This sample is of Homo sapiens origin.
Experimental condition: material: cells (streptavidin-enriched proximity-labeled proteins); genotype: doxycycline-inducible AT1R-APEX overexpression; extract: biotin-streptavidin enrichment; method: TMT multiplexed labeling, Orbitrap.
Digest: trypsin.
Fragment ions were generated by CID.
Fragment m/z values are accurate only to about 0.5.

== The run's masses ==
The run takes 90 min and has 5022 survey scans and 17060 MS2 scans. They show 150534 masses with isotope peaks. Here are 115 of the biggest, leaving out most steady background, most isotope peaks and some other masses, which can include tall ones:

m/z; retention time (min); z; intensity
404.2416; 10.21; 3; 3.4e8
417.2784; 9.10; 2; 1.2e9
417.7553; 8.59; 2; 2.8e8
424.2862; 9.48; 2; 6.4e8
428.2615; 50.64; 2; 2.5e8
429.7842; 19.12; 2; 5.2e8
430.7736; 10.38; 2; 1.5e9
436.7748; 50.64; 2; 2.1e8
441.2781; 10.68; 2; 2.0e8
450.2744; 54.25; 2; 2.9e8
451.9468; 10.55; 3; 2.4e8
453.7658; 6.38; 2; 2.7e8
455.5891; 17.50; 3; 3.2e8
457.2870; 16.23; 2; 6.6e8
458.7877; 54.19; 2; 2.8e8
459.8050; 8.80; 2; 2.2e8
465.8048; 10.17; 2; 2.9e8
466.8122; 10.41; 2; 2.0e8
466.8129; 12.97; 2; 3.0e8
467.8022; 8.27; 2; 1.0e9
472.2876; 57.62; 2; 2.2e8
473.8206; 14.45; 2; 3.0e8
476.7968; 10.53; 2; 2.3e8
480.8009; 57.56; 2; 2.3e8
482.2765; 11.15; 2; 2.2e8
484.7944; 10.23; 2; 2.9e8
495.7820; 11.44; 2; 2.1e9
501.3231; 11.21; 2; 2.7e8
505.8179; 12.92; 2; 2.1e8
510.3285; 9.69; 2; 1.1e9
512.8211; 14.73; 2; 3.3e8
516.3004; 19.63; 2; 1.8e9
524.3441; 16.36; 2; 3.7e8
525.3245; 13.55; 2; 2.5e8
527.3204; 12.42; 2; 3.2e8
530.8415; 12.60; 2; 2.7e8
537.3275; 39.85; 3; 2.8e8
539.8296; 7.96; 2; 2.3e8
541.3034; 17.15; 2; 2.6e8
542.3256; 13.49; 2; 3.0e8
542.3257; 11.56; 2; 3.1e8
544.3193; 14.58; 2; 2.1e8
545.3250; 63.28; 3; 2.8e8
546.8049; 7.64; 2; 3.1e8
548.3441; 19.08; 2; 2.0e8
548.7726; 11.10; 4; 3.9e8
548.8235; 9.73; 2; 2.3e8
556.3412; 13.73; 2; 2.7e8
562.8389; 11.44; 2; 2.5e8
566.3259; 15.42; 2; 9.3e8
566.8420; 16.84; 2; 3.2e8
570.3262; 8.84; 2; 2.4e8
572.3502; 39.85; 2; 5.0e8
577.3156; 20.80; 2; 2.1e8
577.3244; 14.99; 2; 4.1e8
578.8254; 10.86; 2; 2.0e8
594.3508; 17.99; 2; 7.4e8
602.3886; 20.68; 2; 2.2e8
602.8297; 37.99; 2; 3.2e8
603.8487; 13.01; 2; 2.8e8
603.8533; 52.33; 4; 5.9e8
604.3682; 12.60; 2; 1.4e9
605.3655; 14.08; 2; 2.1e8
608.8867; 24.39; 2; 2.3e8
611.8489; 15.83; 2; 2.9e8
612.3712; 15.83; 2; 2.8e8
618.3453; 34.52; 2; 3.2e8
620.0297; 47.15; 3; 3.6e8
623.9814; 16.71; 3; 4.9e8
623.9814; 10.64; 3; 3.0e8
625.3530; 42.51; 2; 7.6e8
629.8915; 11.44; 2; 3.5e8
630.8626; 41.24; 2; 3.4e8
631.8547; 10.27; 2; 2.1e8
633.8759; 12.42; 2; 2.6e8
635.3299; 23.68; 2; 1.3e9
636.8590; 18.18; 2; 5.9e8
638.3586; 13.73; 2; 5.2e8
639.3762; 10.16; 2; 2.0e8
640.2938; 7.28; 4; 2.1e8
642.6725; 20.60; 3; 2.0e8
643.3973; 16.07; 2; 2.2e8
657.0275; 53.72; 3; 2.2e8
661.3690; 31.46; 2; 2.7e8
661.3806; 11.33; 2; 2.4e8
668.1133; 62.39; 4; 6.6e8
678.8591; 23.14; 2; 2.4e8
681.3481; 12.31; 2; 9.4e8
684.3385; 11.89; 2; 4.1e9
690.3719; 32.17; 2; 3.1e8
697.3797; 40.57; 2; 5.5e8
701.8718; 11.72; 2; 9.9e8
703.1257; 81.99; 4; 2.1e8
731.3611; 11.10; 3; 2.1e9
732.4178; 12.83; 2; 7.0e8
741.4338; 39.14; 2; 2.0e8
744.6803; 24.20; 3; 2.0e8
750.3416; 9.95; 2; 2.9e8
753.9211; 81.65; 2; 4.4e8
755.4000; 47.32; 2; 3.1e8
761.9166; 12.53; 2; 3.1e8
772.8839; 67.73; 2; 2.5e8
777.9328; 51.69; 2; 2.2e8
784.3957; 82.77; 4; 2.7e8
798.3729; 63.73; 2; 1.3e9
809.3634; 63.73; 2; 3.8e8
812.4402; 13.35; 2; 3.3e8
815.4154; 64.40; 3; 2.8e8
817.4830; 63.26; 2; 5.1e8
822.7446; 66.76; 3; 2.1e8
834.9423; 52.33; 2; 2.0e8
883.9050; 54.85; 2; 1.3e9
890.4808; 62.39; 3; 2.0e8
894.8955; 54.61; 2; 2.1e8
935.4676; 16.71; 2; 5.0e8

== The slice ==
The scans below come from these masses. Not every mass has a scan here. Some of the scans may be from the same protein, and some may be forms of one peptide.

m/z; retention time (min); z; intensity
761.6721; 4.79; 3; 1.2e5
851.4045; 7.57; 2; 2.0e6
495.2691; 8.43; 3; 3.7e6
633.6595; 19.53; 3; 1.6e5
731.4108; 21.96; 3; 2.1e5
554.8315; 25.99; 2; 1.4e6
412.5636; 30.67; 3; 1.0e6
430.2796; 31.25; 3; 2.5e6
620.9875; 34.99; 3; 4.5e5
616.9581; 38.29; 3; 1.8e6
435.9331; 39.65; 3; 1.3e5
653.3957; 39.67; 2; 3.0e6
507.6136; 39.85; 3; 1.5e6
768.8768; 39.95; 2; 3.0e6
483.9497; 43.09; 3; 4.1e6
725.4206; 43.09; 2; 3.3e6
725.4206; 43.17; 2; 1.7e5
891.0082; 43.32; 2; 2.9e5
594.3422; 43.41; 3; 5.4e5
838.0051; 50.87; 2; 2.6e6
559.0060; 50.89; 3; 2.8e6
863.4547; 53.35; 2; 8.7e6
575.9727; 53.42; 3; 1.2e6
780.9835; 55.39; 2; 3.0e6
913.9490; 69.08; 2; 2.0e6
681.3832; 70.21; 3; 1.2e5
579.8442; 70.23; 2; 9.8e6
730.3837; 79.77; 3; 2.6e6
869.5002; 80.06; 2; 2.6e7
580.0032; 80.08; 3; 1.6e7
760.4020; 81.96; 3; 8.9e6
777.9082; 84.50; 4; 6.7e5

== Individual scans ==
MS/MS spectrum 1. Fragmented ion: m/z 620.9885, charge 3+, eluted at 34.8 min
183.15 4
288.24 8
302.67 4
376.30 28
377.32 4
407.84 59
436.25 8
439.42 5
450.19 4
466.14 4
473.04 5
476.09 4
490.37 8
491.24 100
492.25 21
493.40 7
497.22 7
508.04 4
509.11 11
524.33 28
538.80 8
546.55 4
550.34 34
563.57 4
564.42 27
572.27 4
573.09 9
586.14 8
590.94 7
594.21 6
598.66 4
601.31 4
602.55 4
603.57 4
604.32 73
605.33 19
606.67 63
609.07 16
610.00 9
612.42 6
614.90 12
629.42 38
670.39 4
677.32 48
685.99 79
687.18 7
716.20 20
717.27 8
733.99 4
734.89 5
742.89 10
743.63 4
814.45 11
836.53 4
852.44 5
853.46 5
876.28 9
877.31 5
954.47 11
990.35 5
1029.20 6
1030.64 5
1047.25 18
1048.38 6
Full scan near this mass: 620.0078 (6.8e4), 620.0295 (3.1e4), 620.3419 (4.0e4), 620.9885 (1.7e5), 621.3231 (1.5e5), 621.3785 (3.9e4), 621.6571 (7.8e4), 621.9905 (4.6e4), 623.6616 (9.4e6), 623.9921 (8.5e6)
Marked peaks: 376.30 -> y1; 491.24 -> y2; 604.32 -> y3; 302.67 -> y3²⁺; 814.45 -> y5; 407.84 -> y5²⁺; 436.25 -> y6²⁺; 716.20 -> b3; 876.28 -> b4; 990.35 -> b5; 1047.25 -> b6; 524.33 -> b6²⁺; 629.42 -> b8²⁺; 685.99 -> b9²⁺; 573.09 -> b7²⁺ or y8²⁺; 614.90 -> parent-H2O³⁺; 377.32 -> y1 13C; 492.25 -> y2 13C; 605.33 -> y3 13C; 877.31 -> b4 13C; 1048.38 -> b6 13C
Peptide call: [+229.1629]-C[+57.0215]YYC[+57.0215]NGPILDK[+229.1629]
Certainty: 90%
Runners-up: none close
Protein: Paxillin (PXN, P49023)

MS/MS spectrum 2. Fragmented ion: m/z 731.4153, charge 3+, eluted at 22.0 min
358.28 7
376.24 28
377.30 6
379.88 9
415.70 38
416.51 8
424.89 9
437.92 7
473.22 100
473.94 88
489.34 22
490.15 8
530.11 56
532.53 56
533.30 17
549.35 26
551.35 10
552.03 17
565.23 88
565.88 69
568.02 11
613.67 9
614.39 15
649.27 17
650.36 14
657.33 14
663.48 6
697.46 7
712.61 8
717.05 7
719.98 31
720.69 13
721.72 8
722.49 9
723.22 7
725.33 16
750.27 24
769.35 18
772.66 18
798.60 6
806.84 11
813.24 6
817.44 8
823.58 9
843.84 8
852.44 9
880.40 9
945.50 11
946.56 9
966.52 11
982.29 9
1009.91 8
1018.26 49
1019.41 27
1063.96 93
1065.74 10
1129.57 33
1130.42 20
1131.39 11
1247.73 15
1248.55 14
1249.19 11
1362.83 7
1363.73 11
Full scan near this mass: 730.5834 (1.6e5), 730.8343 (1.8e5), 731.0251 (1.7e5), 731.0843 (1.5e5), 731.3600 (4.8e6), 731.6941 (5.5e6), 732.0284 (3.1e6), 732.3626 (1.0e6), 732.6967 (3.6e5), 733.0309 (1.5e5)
Marked peaks: 376.24 -> y1; 489.34 -> y2; 649.27 -> y3; 750.27 -> y4; 966.52 -> y6; 532.53 -> y7²⁺; 568.02 -> y8²⁺; 1247.73 -> y9; 1362.83 -> y10; 415.70 -> b3²⁺; 945.50 -> b4; 473.22 -> b4²⁺; 530.11 -> b5²⁺; 1129.57 -> b6; 565.23 -> b6²⁺; 657.33 -> b8²⁺; 772.66 -> b10²⁺; 852.44 -> b11²⁺; 697.46 -> b2-H2O; 377.30 -> y1 13C; 490.15 -> y2 13C; 1130.42 -> b6 13C; 1248.55 -> y9 13C
Peptide call: [+229.1629]-K[+229.1629]QDDLAPSETC[+57.0215]LK[+229.1629]
Certainty: 90%
Runners-up: none close
Protein: Terminal uridylyltransferase 4 (TUT4, Q5TAX3)

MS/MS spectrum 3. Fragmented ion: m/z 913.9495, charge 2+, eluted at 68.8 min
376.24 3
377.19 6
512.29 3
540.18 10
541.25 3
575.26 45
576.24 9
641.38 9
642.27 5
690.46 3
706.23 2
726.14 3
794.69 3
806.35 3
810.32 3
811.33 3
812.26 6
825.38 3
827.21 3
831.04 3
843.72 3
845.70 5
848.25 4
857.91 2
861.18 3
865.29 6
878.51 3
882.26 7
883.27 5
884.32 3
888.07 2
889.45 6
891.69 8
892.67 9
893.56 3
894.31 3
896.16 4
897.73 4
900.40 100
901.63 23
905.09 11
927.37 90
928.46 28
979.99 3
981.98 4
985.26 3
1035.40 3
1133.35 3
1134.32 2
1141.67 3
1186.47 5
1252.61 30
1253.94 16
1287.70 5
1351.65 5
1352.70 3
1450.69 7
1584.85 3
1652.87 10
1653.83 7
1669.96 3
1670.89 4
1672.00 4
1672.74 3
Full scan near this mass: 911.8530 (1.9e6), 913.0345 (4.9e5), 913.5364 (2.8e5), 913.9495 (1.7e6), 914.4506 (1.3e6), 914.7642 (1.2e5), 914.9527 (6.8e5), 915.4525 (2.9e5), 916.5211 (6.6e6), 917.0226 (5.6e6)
Marked peaks: 575.26 -> y4; 690.46 -> y5; 900.40 -> y7; 1186.47 -> y10; 1287.70 -> y11; 1450.69 -> y12; 377.19 -> b1; 540.18 -> b2; 641.38 -> b3; 812.26 -> b5; 927.37 -> b6; 1252.61 -> b9; 1351.65 -> b10; 1652.87 -> b12; 512.29 -> a2; 905.09 -> parent-H2O²⁺; 541.25 -> b2 13C; 576.24 -> y4 13C; 642.27 -> b3 13C; 928.46 -> b6 13C; 1352.70 -> b10 13C; 1653.83 -> b12 13C
Peptide call: [+229.1629]-FYTGNDPLDVWDR
Certainty: 99%
Runners-up: none close
Protein: Mitotic checkpoint serine/threonine-protein kinase BUB1 beta (BUB1B, O60566)

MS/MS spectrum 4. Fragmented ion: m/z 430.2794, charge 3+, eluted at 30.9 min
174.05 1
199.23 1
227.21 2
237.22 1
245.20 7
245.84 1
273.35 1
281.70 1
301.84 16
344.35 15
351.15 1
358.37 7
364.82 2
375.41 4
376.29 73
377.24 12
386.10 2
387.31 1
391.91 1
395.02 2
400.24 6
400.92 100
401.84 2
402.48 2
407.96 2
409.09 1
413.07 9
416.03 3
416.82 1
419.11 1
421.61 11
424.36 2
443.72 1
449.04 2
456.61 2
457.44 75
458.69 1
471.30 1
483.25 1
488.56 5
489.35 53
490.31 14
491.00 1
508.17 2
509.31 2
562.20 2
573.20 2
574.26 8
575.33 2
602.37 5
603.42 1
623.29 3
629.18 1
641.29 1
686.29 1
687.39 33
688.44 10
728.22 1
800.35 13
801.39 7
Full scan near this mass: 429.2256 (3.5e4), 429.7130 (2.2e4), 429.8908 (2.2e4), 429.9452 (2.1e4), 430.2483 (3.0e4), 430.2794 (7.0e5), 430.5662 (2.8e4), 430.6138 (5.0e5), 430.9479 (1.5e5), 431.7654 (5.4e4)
Marked peaks: 376.29 -> y1; 489.35 -> y2; 245.20 -> y2²⁺; 602.37 -> y3; 301.84 -> y3²⁺; 574.26 -> b4; 687.39 -> b5; 344.35 -> b5²⁺; 800.35 -> b6; 400.92 -> b6²⁺; 457.44 -> b7²⁺; 377.24 -> y1 13C; 490.31 -> y2 13C; 575.33 -> b4 13C; 603.42 -> y3 13C; 688.44 -> b5 13C; 801.39 -> b6 13C
Peptide call: [+229.1629]-GASEIILK[+229.1629]
Certainty: 75%
Runners-up: none close
Protein: Plasma membrane calcium-transporting ATPase 1 (ATP2B1, P20020) (or a close relative), if the peptide is right

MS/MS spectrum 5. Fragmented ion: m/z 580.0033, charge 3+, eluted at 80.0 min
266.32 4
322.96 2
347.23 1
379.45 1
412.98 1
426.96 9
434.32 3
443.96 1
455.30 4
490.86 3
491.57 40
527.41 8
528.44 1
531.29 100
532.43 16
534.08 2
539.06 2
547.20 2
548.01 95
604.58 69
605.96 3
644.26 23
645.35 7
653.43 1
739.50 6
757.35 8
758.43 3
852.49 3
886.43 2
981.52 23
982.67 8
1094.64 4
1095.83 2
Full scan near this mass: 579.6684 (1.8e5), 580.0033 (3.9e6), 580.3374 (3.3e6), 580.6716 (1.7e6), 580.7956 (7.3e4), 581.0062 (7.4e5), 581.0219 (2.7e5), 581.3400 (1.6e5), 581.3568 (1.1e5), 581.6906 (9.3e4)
Marked peaks: 434.32 -> y4; 531.29 -> y5; 266.32 -> y5²⁺; 644.26 -> y6; 757.35 -> y7; 886.43 -> y8; 527.41 -> b3; 739.50 -> b5; 852.49 -> b6; 426.96 -> b6²⁺; 981.52 -> b7; 491.57 -> b7²⁺; 1094.64 -> b8; 548.01 -> b8²⁺; 604.58 -> b9²⁺; 528.44 -> b3 13C; 532.43 -> y5 13C; 645.35 -> y6 13C; 758.43 -> y7 13C; 982.67 -> b7 13C; 1095.83 -> b8 13C
Peptide call: [+229.1629]-ALLPDLEILPSGDR
Certainty: 99%
Runners-up: none close
Protein: Multidrug resistance-associated protein 1 (ABCC1, P33527)

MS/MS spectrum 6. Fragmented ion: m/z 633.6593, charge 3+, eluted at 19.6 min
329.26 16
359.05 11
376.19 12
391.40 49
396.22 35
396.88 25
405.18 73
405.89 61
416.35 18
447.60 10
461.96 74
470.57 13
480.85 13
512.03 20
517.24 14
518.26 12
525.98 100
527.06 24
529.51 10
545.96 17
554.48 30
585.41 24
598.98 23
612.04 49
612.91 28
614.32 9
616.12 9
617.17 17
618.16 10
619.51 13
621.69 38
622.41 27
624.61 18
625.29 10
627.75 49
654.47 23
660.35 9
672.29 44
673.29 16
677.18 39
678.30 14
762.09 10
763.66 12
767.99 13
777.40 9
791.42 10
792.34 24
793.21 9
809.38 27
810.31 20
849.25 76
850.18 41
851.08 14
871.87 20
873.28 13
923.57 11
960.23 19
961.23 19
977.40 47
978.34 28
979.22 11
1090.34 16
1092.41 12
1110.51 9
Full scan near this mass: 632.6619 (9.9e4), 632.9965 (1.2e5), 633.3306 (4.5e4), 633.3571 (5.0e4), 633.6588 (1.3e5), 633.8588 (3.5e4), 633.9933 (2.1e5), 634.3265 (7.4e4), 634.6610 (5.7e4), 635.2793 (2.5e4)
Marked peaks: 329.26 -> y3; 517.24 -> y5; 677.18 -> y6; 792.34 -> y7; 396.88 -> y7²⁺; 849.25 -> y8; 977.40 -> y9; 1090.34 -> y10; 614.32 -> y11²⁺; 359.05 -> b1; 585.41 -> b3; 672.29 -> b4; 809.38 -> b5; 405.18 -> b5²⁺; 461.96 -> b6²⁺; 525.98 -> b7²⁺; 554.48 -> b8²⁺; 612.04 -> b9²⁺; 791.42 -> b5-H2O; 545.96 -> y10²⁺ or b8-NH3²⁺; 627.75 -> parent-H2O³⁺; 673.29 -> b4 13C; 678.30 -> y6 13C; 793.21 -> y7 13C; 850.18 -> y8 13C; 978.34 -> y9 13C
Peptide call: [+229.1629]-EILSHLQGDC[+57.0215]TSPGR
Certainty: 99%
Runners-up: none close
Protein: Sialidase-3 (NEU3, Q9UQ49)

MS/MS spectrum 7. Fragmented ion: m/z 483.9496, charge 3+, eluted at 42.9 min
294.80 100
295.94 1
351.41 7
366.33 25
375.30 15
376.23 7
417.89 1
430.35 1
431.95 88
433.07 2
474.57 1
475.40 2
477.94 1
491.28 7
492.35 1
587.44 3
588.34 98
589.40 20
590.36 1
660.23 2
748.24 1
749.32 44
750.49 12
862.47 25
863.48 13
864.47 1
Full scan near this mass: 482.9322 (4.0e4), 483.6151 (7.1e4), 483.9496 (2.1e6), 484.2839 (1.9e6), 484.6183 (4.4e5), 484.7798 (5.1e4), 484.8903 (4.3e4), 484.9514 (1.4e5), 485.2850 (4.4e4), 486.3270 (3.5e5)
Marked peaks: 491.28 -> y2; 588.34 -> y3; 294.80 -> y3²⁺; 351.41 -> y4²⁺; 749.32 -> b5; 375.30 -> b5²⁺; 862.47 -> b6; 431.95 -> b6²⁺; 366.33 -> b5-H2O²⁺; 589.40 -> y3 13C; 750.49 -> b5 13C; 863.48 -> b6 13C
Peptide call: [+229.1629]-DFVSALPDK[+229.1629]
Certainty: 99%
Runners-up: none close
Protein: Multidrug resistance-associated protein 1 (ABCC1, P33527)

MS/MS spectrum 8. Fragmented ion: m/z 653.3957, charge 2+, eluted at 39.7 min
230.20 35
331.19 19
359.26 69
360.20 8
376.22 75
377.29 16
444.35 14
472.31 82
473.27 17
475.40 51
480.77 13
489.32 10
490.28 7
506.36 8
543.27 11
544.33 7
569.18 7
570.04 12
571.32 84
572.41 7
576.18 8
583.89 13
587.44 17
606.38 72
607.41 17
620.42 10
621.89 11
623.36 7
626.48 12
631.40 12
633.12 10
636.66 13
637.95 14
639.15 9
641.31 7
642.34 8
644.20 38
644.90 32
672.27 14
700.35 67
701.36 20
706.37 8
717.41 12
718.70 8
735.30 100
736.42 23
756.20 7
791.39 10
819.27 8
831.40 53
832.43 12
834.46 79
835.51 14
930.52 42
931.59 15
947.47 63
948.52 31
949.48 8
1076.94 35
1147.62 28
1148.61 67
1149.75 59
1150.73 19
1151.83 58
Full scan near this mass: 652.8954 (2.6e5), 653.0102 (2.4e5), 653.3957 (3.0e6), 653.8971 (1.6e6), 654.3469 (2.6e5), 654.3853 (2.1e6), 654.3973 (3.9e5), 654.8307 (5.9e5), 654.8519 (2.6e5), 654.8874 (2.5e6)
Marked peaks: 376.22 -> y1; 475.40 -> y2; 606.38 -> y3; 735.30 -> y4; 834.46 -> y5; 947.47 -> y6; 359.26 -> b1; 472.31 -> b2; 571.32 -> b3; 700.35 -> b4; 831.40 -> b5; 930.52 -> b6; 717.41 -> y4-H2O; 331.19 -> a1; 444.35 -> a2; 543.27 -> a3; 644.20 -> parent-H2O²⁺; 360.20 -> b1 13C; 377.29 -> y1 13C; 473.27 -> b2 13C; 572.41 -> b3 13C; 607.41 -> y3 13C; 701.36 -> b4 13C; 736.42 -> y4 13C; 832.43 -> b5 13C; 835.51 -> y5 13C; 931.59 -> b6 13C; 948.52 -> y6 13C
Peptide call: [+229.1629]-ELVEMVK[+229.1629]
Certainty: 99%
Runners-up: none close
Protein: DnaJ homolog subfamily C member 2 (DNAJC2, Q99543)

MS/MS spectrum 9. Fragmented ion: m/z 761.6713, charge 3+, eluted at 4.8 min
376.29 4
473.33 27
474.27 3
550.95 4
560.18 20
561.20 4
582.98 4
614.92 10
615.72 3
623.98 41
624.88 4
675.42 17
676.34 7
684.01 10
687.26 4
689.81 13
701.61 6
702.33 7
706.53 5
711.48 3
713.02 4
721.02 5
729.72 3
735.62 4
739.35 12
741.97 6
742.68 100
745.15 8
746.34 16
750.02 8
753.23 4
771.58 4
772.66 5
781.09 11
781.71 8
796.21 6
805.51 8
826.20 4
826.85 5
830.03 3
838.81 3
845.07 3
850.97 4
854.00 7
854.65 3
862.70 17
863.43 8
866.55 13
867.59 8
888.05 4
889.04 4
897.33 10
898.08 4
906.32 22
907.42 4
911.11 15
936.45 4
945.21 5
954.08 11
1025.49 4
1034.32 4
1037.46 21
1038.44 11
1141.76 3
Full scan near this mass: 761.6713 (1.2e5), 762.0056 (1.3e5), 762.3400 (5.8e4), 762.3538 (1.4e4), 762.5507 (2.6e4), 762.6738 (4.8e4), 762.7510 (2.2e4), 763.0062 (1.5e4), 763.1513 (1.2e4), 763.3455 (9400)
Marked peaks: 376.29 -> y1; 473.33 -> y2; 560.18 -> y3; 675.42 -> y4; 746.34 -> y5; 623.98 -> y10²⁺; 781.09 -> y13²⁺; 954.08 -> y17²⁺; 689.81 -> y18³⁺; 1037.46 -> b10; 862.70 -> b17²⁺; 906.32 -> b18²⁺; 614.92 -> y10-H2O²⁺; 863.43 -> b9-H2O; 897.33 -> b18-NH3²⁺ or b18-H2O²⁺; 474.27 -> y2 13C; 561.20 -> y3 13C; 676.34 -> y4 13C; 1038.44 -> b10 13C
Peptide call: TDC[+57.0215]SSGDASRPSSDNADSPK[+229.1629]
Certainty: 99%
Runners-up: none close
Protein: Rho guanine nucleotide exchange factor 12 (ARHGEF12, Q9NZN5)

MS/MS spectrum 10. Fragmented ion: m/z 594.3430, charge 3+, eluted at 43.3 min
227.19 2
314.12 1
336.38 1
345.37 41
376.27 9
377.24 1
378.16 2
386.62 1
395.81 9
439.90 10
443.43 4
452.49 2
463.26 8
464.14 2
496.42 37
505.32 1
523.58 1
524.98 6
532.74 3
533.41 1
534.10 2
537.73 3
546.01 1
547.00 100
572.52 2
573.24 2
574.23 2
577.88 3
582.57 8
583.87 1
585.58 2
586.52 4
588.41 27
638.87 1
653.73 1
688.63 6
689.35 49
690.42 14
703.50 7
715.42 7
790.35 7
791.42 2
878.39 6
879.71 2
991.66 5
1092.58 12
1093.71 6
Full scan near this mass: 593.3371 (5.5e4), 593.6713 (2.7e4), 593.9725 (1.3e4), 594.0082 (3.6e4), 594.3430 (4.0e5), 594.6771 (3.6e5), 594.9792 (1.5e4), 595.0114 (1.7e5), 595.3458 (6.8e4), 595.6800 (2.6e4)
Marked peaks: 376.27 -> y1; 463.26 -> y2; 689.35 -> y4; 345.37 -> y4²⁺; 790.35 -> y5; 395.81 -> y5²⁺; 715.42 -> b5; 878.39 -> b6; 439.90 -> b6²⁺; 991.66 -> b7; 496.42 -> b7²⁺; 1092.58 -> b8; 547.00 -> b8²⁺; 703.50 -> b11²⁺; 443.43 -> y6-H2O²⁺; 524.98 -> y7-H2O²⁺; 537.73 -> b8-H2O²⁺; 586.52 -> b9-H2O²⁺; 377.24 -> y1 13C; 464.14 -> y2 13C; 690.42 -> y4 13C; 791.42 -> y5 13C; 1093.71 -> b8 13C
Peptide call: [+229.1629]-DTVAVYLTPESK[+229.1629]
Certainty: 99%
Runners-up: none close
Protein: Exocyst complex component 2 (EXOC2, Q96KP1)

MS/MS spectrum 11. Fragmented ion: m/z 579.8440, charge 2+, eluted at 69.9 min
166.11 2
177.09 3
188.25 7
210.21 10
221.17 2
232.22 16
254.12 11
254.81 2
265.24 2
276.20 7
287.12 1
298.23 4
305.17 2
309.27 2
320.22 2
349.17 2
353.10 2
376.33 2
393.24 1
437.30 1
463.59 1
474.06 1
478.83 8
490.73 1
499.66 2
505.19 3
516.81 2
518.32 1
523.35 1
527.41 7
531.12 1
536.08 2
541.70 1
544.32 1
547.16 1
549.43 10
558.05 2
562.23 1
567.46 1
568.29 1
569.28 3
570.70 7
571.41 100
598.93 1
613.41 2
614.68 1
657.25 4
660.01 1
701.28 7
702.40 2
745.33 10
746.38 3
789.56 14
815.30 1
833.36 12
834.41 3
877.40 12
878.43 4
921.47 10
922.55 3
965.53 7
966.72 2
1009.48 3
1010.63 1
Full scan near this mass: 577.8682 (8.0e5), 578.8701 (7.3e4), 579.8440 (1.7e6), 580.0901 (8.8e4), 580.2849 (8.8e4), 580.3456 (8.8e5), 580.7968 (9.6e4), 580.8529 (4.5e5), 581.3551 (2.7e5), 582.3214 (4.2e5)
Marked peaks: no assignments
Peptide call: no peptide assigned

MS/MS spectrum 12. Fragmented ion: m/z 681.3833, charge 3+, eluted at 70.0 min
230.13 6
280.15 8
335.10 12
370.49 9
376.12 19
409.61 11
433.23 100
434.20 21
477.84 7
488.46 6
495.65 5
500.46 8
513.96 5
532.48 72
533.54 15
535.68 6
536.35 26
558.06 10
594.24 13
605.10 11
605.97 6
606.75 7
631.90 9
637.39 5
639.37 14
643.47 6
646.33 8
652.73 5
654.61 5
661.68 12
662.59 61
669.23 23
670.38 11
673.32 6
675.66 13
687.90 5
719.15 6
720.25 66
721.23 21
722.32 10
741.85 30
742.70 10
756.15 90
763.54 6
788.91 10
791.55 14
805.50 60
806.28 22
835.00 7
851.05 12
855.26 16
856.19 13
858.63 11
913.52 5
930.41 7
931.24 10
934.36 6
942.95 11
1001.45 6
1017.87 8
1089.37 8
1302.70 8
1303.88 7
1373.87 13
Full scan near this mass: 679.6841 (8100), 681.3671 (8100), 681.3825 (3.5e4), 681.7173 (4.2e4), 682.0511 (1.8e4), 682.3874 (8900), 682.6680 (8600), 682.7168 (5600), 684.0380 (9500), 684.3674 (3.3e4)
Marked peaks: 376.12 -> y1; 433.23 -> y2; 532.48 -> y3; 669.23 -> y4; 335.10 -> y4²⁺; 855.26 -> y6; 477.84 -> y7²⁺; 661.68 -> y11²⁺; 719.15 -> y12²⁺; 605.10 -> b3; 720.25 -> b4; 930.41 -> b6; 594.24 -> b9²⁺; 1302.70 -> b10; 756.15 -> b12²⁺; 805.50 -> b13²⁺; 652.73 -> y11-H2O²⁺; 535.68 -> b8-H2O²⁺; 675.66 -> parent-H2O³⁺; 434.20 -> y2 13C; 533.54 -> y3 13C; 670.38 -> y4 13C; 721.23 -> b4 13C; 1303.88 -> b10 13C
Peptide call: [+229.1629]-LFDDPLSAVDAHVGK[+229.1629]
Certainty: 99%
Runners-up: none close
Protein: Multidrug resistance-associated protein 1 (ABCC1, P33527)

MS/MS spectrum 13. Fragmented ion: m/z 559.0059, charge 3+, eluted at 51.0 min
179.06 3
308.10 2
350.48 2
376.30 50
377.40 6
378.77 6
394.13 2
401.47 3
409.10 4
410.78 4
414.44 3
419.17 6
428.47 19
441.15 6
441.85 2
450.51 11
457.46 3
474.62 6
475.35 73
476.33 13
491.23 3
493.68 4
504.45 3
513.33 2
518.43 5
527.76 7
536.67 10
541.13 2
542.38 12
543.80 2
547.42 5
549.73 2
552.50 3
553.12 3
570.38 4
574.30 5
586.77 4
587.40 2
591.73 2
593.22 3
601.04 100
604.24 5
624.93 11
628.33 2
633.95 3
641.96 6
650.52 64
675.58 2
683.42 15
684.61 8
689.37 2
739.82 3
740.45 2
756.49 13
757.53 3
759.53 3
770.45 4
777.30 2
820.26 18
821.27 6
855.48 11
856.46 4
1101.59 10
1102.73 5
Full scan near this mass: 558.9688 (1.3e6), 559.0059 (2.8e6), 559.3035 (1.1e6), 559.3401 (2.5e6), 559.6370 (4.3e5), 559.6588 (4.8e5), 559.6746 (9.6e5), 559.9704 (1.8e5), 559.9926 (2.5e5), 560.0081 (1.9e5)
Marked peaks: 376.30 -> y1; 475.35 -> y2; 689.37 -> y4; 570.38 -> b3; 683.42 -> b4; 770.45 -> b5; 450.51 -> b6²⁺; 1101.59 -> b8; 601.04 -> b9²⁺; 650.52 -> b10²⁺; 542.38 -> a3 or b8-H2O²⁺; 377.40 -> y1 13C; 476.33 -> y2 13C; 684.61 -> b4 13C; 1102.73 -> b8 13C
Peptide call: [+229.1629]-NILLSESDVVK[+229.1629]
Certainty: 99%
Runners-up: none close
Protein: Vascular endothelial growth factor receptor 3 (FLT4, P35916)

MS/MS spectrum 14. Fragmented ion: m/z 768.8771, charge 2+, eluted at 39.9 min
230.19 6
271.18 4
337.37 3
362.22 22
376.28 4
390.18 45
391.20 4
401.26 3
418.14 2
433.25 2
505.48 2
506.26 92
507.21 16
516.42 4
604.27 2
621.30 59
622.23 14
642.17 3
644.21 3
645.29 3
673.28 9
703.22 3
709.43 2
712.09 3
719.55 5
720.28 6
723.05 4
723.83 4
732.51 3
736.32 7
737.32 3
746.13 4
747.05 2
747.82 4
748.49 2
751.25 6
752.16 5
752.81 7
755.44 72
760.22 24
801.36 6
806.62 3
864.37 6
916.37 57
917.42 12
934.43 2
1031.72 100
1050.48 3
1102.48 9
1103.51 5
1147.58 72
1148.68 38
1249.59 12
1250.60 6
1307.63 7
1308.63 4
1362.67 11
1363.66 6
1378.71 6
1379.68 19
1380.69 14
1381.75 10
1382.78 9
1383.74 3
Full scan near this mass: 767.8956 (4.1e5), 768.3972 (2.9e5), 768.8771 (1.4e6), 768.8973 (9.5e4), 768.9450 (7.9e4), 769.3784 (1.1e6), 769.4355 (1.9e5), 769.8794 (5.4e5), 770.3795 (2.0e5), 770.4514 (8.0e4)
Marked peaks: 506.26 -> y4; 621.30 -> y5; 736.32 -> y6; 864.37 -> y7; 1050.48 -> y8; 1147.58 -> y9; 390.18 -> b1; 673.28 -> b3; 801.36 -> b4; 916.37 -> b5; 1102.48 -> b7; 1249.59 -> b8; 1362.67 -> b9; 271.18 -> y2-NH3; 418.14 -> y3-NH3; 604.27 -> y5-NH3; 362.22 -> a1; 645.29 -> a3; 391.20 -> b1 13C; 507.21 -> y4 13C; 622.23 -> y5 13C; 737.32 -> y6 13C; 917.42 -> b5 13C; 1103.51 -> b7 13C; 1148.68 -> y9 13C; 1250.60 -> b8 13C; 1363.66 -> b9 13C
Peptide call: [+229.1629]-C[+57.0215]PWQDDAFIR
Certainty: 99%
Runners-up: none close
Protein: Adenylate cyclase type 6 (ADCY6, O43306)

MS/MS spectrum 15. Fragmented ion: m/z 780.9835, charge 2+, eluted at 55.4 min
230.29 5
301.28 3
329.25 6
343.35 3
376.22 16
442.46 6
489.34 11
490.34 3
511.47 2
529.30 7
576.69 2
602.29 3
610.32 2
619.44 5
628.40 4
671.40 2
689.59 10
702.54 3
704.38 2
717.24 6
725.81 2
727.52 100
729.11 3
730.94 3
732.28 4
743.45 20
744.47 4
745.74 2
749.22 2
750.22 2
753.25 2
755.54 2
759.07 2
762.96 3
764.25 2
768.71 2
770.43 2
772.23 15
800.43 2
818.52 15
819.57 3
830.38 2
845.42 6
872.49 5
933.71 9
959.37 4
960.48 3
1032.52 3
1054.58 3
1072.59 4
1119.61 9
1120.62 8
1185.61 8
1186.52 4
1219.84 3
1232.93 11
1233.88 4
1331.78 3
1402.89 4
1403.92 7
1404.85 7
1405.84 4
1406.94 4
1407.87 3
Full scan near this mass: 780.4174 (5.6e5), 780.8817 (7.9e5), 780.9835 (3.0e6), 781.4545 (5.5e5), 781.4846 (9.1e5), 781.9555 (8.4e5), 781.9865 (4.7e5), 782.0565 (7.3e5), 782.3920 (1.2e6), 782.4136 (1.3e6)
Marked peaks: 376.22 -> y1; 489.34 -> y2; 602.29 -> y3; 689.59 -> y4; 818.52 -> y5; 933.71 -> y6; 1032.52 -> y7; 1119.61 -> y8; 329.25 -> b1; 442.46 -> b2; 529.30 -> b3; 628.40 -> b4; 743.45 -> b5; 872.49 -> b6; 1072.59 -> b8; 1185.61 -> b9; 800.43 -> y5-H2O; 610.32 -> b4-H2O; 1054.58 -> b8-H2O; 301.28 -> a1; 772.23 -> parent-H2O²⁺; 490.34 -> y2 13C; 744.47 -> b5 13C; 819.57 -> y5 13C; 1186.52 -> b9 13C
Peptide call: [+229.1629]-VLSVDESIIK[+229.1629]
Certainty: 99%
Runners-up: none close
Protein: Anoctamin-6 (ANO6, Q4KMQ2)

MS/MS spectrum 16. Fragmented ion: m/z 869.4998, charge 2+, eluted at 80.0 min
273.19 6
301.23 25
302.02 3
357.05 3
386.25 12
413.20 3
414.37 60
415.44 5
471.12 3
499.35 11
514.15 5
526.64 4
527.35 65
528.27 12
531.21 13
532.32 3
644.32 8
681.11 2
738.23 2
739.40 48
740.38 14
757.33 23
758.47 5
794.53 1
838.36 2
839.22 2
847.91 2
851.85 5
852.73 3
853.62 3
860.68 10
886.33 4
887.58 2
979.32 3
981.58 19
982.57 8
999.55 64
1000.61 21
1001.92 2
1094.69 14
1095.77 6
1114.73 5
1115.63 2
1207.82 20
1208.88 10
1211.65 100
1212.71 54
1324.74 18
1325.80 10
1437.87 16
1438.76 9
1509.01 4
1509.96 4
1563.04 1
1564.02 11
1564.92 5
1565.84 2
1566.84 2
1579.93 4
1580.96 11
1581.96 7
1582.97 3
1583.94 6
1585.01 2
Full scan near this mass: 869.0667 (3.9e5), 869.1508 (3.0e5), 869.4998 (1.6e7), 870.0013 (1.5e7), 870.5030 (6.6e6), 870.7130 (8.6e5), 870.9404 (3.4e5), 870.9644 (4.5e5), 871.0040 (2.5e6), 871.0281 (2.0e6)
Same neutral mass as scan 5, at another charge and at about the same time. Recurring here: that scan's b3, b5, b7, b8, y5, y6 and y7.
Marked peaks: 531.21 -> y5; 644.32 -> y6; 757.33 -> y7; 999.55 -> y9; 1114.73 -> y10; 1211.65 -> y11; 1324.74 -> y12; 1437.87 -> y13; 301.23 -> b1; 414.37 -> b2; 527.35 -> b3; 739.40 -> b5; 981.58 -> b7; 1094.69 -> b8; 1207.82 -> b9; 1564.02 -> b13; 514.15 -> y5-NH3; 386.25 -> a2; 499.35 -> a3; 860.68 -> parent-H2O²⁺; 415.44 -> b2 13C; 528.27 -> b3 13C; 532.32 -> y5 13C; 758.47 -> y7 13C; 1000.61 -> y9 13C; 1095.77 -> b8 13C; 1115.63 -> y10 13C; 1208.88 -> b9 13C; 1212.71 -> y11 13C; 1325.80 -> y12 13C; 1438.76 -> y13 13C; 1564.92 -> b13 13C
Peptide call: [+229.1629]-ALLPDLEILPSGDR
Certainty: 99%
Runners-up: none close
Protein: Multidrug resistance-associated protein 1 (ABCC1, P33527)

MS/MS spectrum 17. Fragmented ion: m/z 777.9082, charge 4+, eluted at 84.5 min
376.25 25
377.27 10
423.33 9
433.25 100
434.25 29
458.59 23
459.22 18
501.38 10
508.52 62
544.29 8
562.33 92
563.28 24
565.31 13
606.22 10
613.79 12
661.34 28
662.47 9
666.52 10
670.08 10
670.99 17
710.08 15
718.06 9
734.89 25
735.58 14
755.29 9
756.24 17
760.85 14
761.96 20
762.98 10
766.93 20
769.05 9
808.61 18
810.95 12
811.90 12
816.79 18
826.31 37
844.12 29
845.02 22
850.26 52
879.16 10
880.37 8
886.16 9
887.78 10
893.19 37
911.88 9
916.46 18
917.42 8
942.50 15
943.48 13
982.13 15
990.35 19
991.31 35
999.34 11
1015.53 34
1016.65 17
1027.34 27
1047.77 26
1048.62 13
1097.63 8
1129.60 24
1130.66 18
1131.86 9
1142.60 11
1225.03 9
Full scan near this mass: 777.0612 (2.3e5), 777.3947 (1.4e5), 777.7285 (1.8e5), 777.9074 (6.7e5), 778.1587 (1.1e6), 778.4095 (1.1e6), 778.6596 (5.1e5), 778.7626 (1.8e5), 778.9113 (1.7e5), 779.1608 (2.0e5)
Marked peaks: 376.25 -> y1; 433.25 -> y2; 562.33 -> y3; 661.34 -> y4; 1047.77 -> y16²⁺; 501.38 -> b3; 916.46 -> b7; 1015.53 -> b8; 508.52 -> b8²⁺; 1129.60 -> b9; 734.89 -> b12²⁺; 544.29 -> y3-H2O; 434.25 -> y2 13C; 563.28 -> y3 13C; 662.47 -> y4 13C; 917.42 -> b7 13C; 1016.65 -> b8 13C; 1130.66 -> b9 13C
Peptide call: [+229.1629]-AVTTQDAVNPIESLDTWTEFVEGK[+229.1629]
Certainty: 90%
Runners-up: none close
Protein: Vascular endothelial growth factor receptor 3 (FLT4, P35916)

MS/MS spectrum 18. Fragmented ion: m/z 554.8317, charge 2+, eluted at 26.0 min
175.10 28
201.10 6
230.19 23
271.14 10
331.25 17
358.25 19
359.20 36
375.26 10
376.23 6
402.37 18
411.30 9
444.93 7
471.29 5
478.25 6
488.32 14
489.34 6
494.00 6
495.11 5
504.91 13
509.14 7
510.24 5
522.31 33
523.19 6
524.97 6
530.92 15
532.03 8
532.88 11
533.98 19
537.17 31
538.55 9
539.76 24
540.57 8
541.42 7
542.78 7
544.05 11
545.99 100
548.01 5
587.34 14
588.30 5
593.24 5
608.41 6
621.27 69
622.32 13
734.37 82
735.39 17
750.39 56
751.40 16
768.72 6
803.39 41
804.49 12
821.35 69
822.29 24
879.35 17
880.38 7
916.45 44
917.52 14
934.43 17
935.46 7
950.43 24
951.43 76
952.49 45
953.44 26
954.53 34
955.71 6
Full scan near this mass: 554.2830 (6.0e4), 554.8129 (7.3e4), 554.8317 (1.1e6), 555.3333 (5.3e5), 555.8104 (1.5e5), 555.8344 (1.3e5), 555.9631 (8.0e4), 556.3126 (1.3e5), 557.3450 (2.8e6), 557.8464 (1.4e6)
Marked peaks: 175.10 -> y1; 375.26 -> y3; 488.32 -> y4; 587.34 -> y5; 750.39 -> y6; 359.20 -> b1; 522.31 -> b2; 621.27 -> b3; 734.37 -> b4; 821.35 -> b5; 934.43 -> b6; 271.14 -> y2-NH3; 358.25 -> y3-NH3; 471.29 -> y4-NH3; 803.39 -> b5-H2O; 916.45 -> b6-H2O; 331.25 -> a1; 593.24 -> a3; 545.99 -> parent-H2O²⁺; 489.34 -> y4 13C; 523.19 -> b2 13C; 588.30 -> y5 13C; 622.32 -> b3 13C; 735.39 -> b4 13C; 751.40 -> y6 13C; 804.49 -> b5-H2O 13C; 822.29 -> b5 13C; 917.52 -> b6-H2O 13C; 935.46 -> b6 13C
Peptide call: [+229.1629]-EYVISIR
Certainty: 99%
Runners-up: none close
Protein: Terminal uridylyltransferase 4 (TUT4, Q5TAX3)

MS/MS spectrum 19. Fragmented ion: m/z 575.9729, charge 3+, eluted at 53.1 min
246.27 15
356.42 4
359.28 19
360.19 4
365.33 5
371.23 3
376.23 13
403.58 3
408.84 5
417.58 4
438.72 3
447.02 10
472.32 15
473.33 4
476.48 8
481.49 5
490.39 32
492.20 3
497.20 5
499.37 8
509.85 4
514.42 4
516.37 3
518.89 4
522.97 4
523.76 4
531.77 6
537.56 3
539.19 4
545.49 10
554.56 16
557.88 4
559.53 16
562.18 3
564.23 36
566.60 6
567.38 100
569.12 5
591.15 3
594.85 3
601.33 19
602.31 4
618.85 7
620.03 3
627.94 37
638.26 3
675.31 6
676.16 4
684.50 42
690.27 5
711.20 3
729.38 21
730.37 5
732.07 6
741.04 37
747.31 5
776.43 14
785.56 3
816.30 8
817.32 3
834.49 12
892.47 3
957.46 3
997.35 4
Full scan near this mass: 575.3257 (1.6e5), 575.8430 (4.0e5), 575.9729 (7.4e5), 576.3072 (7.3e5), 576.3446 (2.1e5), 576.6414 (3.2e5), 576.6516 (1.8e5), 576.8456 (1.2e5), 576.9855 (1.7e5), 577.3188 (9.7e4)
Marked peaks: 246.27 -> y2; 359.28 -> y3; 472.32 -> y4; 601.33 -> y5; 365.33 -> y6²⁺; 892.47 -> y7; 447.02 -> y7²⁺; 490.39 -> y8²⁺; 518.89 -> y9²⁺; 559.53 -> b3; 690.27 -> b4; 747.31 -> b5; 834.49 -> b6; 499.37 -> b7²⁺; 627.94 -> b9²⁺; 684.50 -> b10²⁺; 741.04 -> b11²⁺; 776.43 -> b12²⁺; 554.56 -> b8-H2O²⁺; 729.38 -> y6 or b5-H2O; 360.19 -> y3 13C; 473.33 -> y4 13C; 602.31 -> y5 13C
Peptide call: [+229.1629]-ISEMGSYQELLAR
Certainty: 99%
Runners-up: none close
Protein: Multidrug resistance-associated protein 1 (ABCC1, P33527)

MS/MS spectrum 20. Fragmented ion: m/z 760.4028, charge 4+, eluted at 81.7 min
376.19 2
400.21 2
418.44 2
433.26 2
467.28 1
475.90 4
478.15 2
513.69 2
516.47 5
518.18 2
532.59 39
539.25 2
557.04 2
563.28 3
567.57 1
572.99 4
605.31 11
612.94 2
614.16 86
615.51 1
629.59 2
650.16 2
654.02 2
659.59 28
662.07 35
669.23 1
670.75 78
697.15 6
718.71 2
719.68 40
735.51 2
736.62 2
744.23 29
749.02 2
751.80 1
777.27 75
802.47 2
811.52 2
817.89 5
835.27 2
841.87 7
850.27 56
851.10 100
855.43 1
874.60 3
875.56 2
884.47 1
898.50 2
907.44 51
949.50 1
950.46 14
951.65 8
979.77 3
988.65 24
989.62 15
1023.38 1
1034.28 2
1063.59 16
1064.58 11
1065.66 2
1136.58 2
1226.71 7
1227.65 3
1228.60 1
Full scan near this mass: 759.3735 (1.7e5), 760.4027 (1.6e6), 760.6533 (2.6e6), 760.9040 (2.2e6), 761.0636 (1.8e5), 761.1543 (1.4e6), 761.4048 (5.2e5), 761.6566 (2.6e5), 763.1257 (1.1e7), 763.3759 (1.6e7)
Compared with scan 12, this peptide measures about 996.45 Da heavier. The peaks in common include scan 12's y2, y3 and y11²⁺.
Marked peaks: 433.26 -> y2; 532.59 -> y3; 557.04 -> y9²⁺; 662.07 -> y11²⁺; 719.68 -> y12²⁺; 777.27 -> y13²⁺; 605.31 -> y15³⁺; 988.65 -> y16²⁺; 659.59 -> y16³⁺; 697.15 -> y17³⁺; 400.21 -> b2; 563.28 -> b3; 950.46 -> b7; 1063.59 -> b8; 1226.71 -> b9; 744.23 -> b11²⁺; 979.77 -> y16-H2O²⁺; 850.27 -> y14²⁺ or b13-H2O²⁺; 907.44 -> b14²⁺ or y15²⁺; 951.65 -> b7 13C; 1064.58 -> b8 13C; 1227.65 -> b9 13C
Peptide call: [+229.1629]-AVYSNADIYLFDDPLSAVDAHVGK[+229.1629]
Certainty: 99%
Runners-up: none close
Protein: Multidrug resistance-associated protein 1 (ABCC1, P33527)

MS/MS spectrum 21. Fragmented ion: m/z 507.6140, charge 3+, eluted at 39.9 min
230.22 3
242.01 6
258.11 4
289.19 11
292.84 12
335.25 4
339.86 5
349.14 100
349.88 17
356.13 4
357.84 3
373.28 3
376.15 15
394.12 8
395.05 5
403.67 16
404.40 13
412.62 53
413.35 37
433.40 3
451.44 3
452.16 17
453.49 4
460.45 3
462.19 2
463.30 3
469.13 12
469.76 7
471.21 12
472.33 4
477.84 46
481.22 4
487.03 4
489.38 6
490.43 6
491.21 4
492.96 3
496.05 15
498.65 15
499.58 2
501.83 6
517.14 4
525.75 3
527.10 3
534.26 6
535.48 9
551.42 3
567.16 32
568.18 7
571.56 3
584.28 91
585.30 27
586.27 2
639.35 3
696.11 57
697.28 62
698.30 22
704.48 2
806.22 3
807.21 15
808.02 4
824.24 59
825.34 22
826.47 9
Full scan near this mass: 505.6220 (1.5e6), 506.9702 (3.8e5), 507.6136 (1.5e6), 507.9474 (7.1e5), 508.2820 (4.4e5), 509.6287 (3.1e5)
Marked peaks: 289.19 -> y2; 452.16 -> y3; 567.16 -> y4; 696.11 -> y5; 824.24 -> y6; 412.62 -> y6²⁺; 469.13 -> y7²⁺; 525.75 -> y8²⁺; 471.21 -> b2; 584.28 -> b3; 292.84 -> b3²⁺; 697.28 -> b4; 413.35 -> b5²⁺; 477.84 -> b6²⁺; 535.48 -> b7²⁺; 807.21 -> y6-NH3; 403.67 -> y6-H2O²⁺; 349.14 -> y5²⁺ or b4²⁺; 472.33 -> b2 13C; 568.18 -> y4 13C; 585.30 -> b3 13C; 698.30 -> b4 13C; 808.02 -> y6-NH3 13C
Peptide call: [+229.1629]-LQLLQEDYNR
Certainty: 99%
Runners-up: none close
Protein: Rho guanine nucleotide exchange factor 12 (ARHGEF12, Q9NZN5)

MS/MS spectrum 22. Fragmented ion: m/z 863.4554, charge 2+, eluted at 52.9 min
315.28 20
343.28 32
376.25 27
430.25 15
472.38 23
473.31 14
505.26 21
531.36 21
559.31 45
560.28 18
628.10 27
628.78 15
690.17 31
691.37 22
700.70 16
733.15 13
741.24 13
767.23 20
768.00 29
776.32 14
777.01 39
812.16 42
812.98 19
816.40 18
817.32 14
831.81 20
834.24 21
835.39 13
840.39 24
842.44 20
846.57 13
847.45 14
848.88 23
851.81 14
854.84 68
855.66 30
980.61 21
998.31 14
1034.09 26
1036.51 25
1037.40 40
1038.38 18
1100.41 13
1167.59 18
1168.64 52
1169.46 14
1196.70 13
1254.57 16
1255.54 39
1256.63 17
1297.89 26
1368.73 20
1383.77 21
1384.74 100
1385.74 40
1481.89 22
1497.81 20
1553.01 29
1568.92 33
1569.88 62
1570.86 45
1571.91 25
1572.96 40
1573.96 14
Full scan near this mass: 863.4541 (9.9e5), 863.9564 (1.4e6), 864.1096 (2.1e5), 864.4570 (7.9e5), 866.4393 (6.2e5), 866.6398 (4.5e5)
The same neutral mass as scan 19, in a different charge state and at about the same time. The peaks in common include scan 19's b3, b4, b6 and y4.
Marked peaks: 472.38 -> y4; 1036.51 -> y9; 1167.59 -> y10; 1383.77 -> y12; 343.28 -> b1; 430.25 -> b2; 559.31 -> b3; 690.17 -> b4; 834.24 -> b6; 1254.57 -> b9; 816.40 -> b6-H2O; 315.28 -> a1; 531.36 -> a3; 854.84 -> parent-H2O²⁺; 560.28 -> b3 13C; 835.39 -> b6 13C
Peptide call: [+229.1629]-ISEMGSYQELLAR
Certainty: 99%
Runners-up: none close
Protein: Multidrug resistance-associated protein 1 (ABCC1, P33527)

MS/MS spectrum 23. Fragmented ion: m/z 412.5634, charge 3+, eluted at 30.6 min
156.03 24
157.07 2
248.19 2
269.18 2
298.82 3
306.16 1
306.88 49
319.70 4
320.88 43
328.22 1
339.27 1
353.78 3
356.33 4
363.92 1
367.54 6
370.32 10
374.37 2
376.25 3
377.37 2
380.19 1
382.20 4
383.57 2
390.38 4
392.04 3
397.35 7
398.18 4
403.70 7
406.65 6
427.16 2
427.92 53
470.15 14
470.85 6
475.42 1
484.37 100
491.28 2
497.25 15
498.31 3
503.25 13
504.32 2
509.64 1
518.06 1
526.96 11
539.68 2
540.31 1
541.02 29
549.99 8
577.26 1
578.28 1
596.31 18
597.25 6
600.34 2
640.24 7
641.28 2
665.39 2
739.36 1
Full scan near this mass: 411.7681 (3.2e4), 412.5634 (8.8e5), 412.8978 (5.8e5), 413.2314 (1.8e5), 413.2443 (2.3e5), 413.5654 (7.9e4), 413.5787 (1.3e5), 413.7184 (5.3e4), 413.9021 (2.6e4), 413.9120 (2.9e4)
Marked peaks: 156.03 -> y1; 269.18 -> y2; 382.20 -> y3; 497.25 -> y4; 596.31 -> y5; 298.82 -> y5²⁺; 503.25 -> b2; 640.24 -> b3; 320.88 -> b3²⁺; 370.32 -> b4²⁺; 427.92 -> b5²⁺; 484.37 -> b6²⁺; 541.02 -> b7²⁺; 498.31 -> y4 13C; 504.32 -> b2 13C; 597.25 -> y5 13C; 641.28 -> b3 13C
Peptide call: [+229.1629]-C[+57.0215]LHVDLLH
Certainty: 99%
Runners-up: none close
Protein: Multidrug resistance-associated protein 1 (ABCC1, P33527)

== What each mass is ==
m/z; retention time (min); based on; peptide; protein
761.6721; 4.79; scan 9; TDC[+57.0215]SSGDASRPSSDNADSPK[+229.1629]; ARHGEF12
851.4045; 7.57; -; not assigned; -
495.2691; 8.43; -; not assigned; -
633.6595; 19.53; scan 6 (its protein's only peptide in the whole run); [+229.1629]-EILSHLQGDC[+57.0215]TSPGR; NEU3 (rests on one peptide)
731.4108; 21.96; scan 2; [+229.1629]-K[+229.1629]QDDLAPSETC[+57.0215]LK[+229.1629]; TUT4
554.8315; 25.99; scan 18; [+229.1629]-EYVISIR; TUT4
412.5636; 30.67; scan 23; [+229.1629]-C[+57.0215]LHVDLLH; ABCC1
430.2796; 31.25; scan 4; [+229.1629]-GASEIILK[+229.1629] (uncertain); ATP2B1 (or a close relative), if the peptide is right
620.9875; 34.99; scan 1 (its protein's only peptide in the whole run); [+229.1629]-C[+57.0215]YYC[+57.0215]NGPILDK[+229.1629]; PXN (rests on one peptide)
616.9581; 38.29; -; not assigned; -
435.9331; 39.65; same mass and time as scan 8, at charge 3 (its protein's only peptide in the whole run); [+229.1629]-ELVEMVK[+229.1629]; DNAJC2 (rests on one peptide)
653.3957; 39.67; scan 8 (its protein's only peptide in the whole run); [+229.1629]-ELVEMVK[+229.1629]; DNAJC2 (rests on one peptide)
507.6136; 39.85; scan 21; [+229.1629]-LQLLQEDYNR; ARHGEF12
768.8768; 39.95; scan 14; [+229.1629]-C[+57.0215]PWQDDAFIR; ADCY6
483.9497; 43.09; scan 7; [+229.1629]-DFVSALPDK[+229.1629]; ABCC1
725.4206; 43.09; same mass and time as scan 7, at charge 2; [+229.1629]-DFVSALPDK[+229.1629]; ABCC1
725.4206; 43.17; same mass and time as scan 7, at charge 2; [+229.1629]-DFVSALPDK[+229.1629]; ABCC1
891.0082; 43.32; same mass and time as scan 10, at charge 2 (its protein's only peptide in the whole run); [+229.1629]-DTVAVYLTPESK[+229.1629]; EXOC2 (rests on one peptide)
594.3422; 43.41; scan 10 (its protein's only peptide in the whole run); [+229.1629]-DTVAVYLTPESK[+229.1629]; EXOC2 (rests on one peptide)
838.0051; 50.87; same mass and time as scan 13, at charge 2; [+229.1629]-NILLSESDVVK[+229.1629]; FLT4
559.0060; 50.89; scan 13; [+229.1629]-NILLSESDVVK[+229.1629]; FLT4
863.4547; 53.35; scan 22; [+229.1629]-ISEMGSYQELLAR; ABCC1
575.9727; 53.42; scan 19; [+229.1629]-ISEMGSYQELLAR; ABCC1
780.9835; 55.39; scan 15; [+229.1629]-VLSVDESIIK[+229.1629]; ANO6
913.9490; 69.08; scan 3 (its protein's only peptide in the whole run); [+229.1629]-FYTGNDPLDVWDR; BUB1B (rests on one peptide)
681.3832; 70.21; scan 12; [+229.1629]-LFDDPLSAVDAHVGK[+229.1629]; ABCC1
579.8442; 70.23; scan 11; not assigned; -
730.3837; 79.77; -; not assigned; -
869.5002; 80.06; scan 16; [+229.1629]-ALLPDLEILPSGDR; ABCC1
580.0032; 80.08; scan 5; [+229.1629]-ALLPDLEILPSGDR; ABCC1
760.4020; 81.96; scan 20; [+229.1629]-AVYSNADIYLFDDPLSAVDAHVGK[+229.1629]; ABCC1
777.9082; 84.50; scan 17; [+229.1629]-AVTTQDAVNPIESLDTWTEFVEGK[+229.1629]; FLT4

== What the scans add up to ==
- Scans 2 and 18: 2 peptides of Terminal uridylyltransferase 4 (TUT4, Q5TAX3). These scans cover residues 815-827 and 1204-1210 of its 1644 residues.
- Scans 5, 7, 12, 16, 19, 20, 22 and 23: 6 peptides of Multidrug resistance-associated protein 1 (ABCC1, P33527). These scans cover residues 745-758, 781-804, 846-858, 1047-1054 and 1410-1418 of its 1531 residues.
- Scans 9 and 21: 2 peptides of Rho guanine nucleotide exchange factor 12 (ARHGEF12, Q9NZN5). These scans cover residues 220-229 and 292-311 of its 1544 residues.
- Scans 13 and 17: 2 peptides of Vascular endothelial growth factor receptor 3 (FLT4, P35916). These scans cover residues 491-514 and 1042-1052 of its 1363 residues.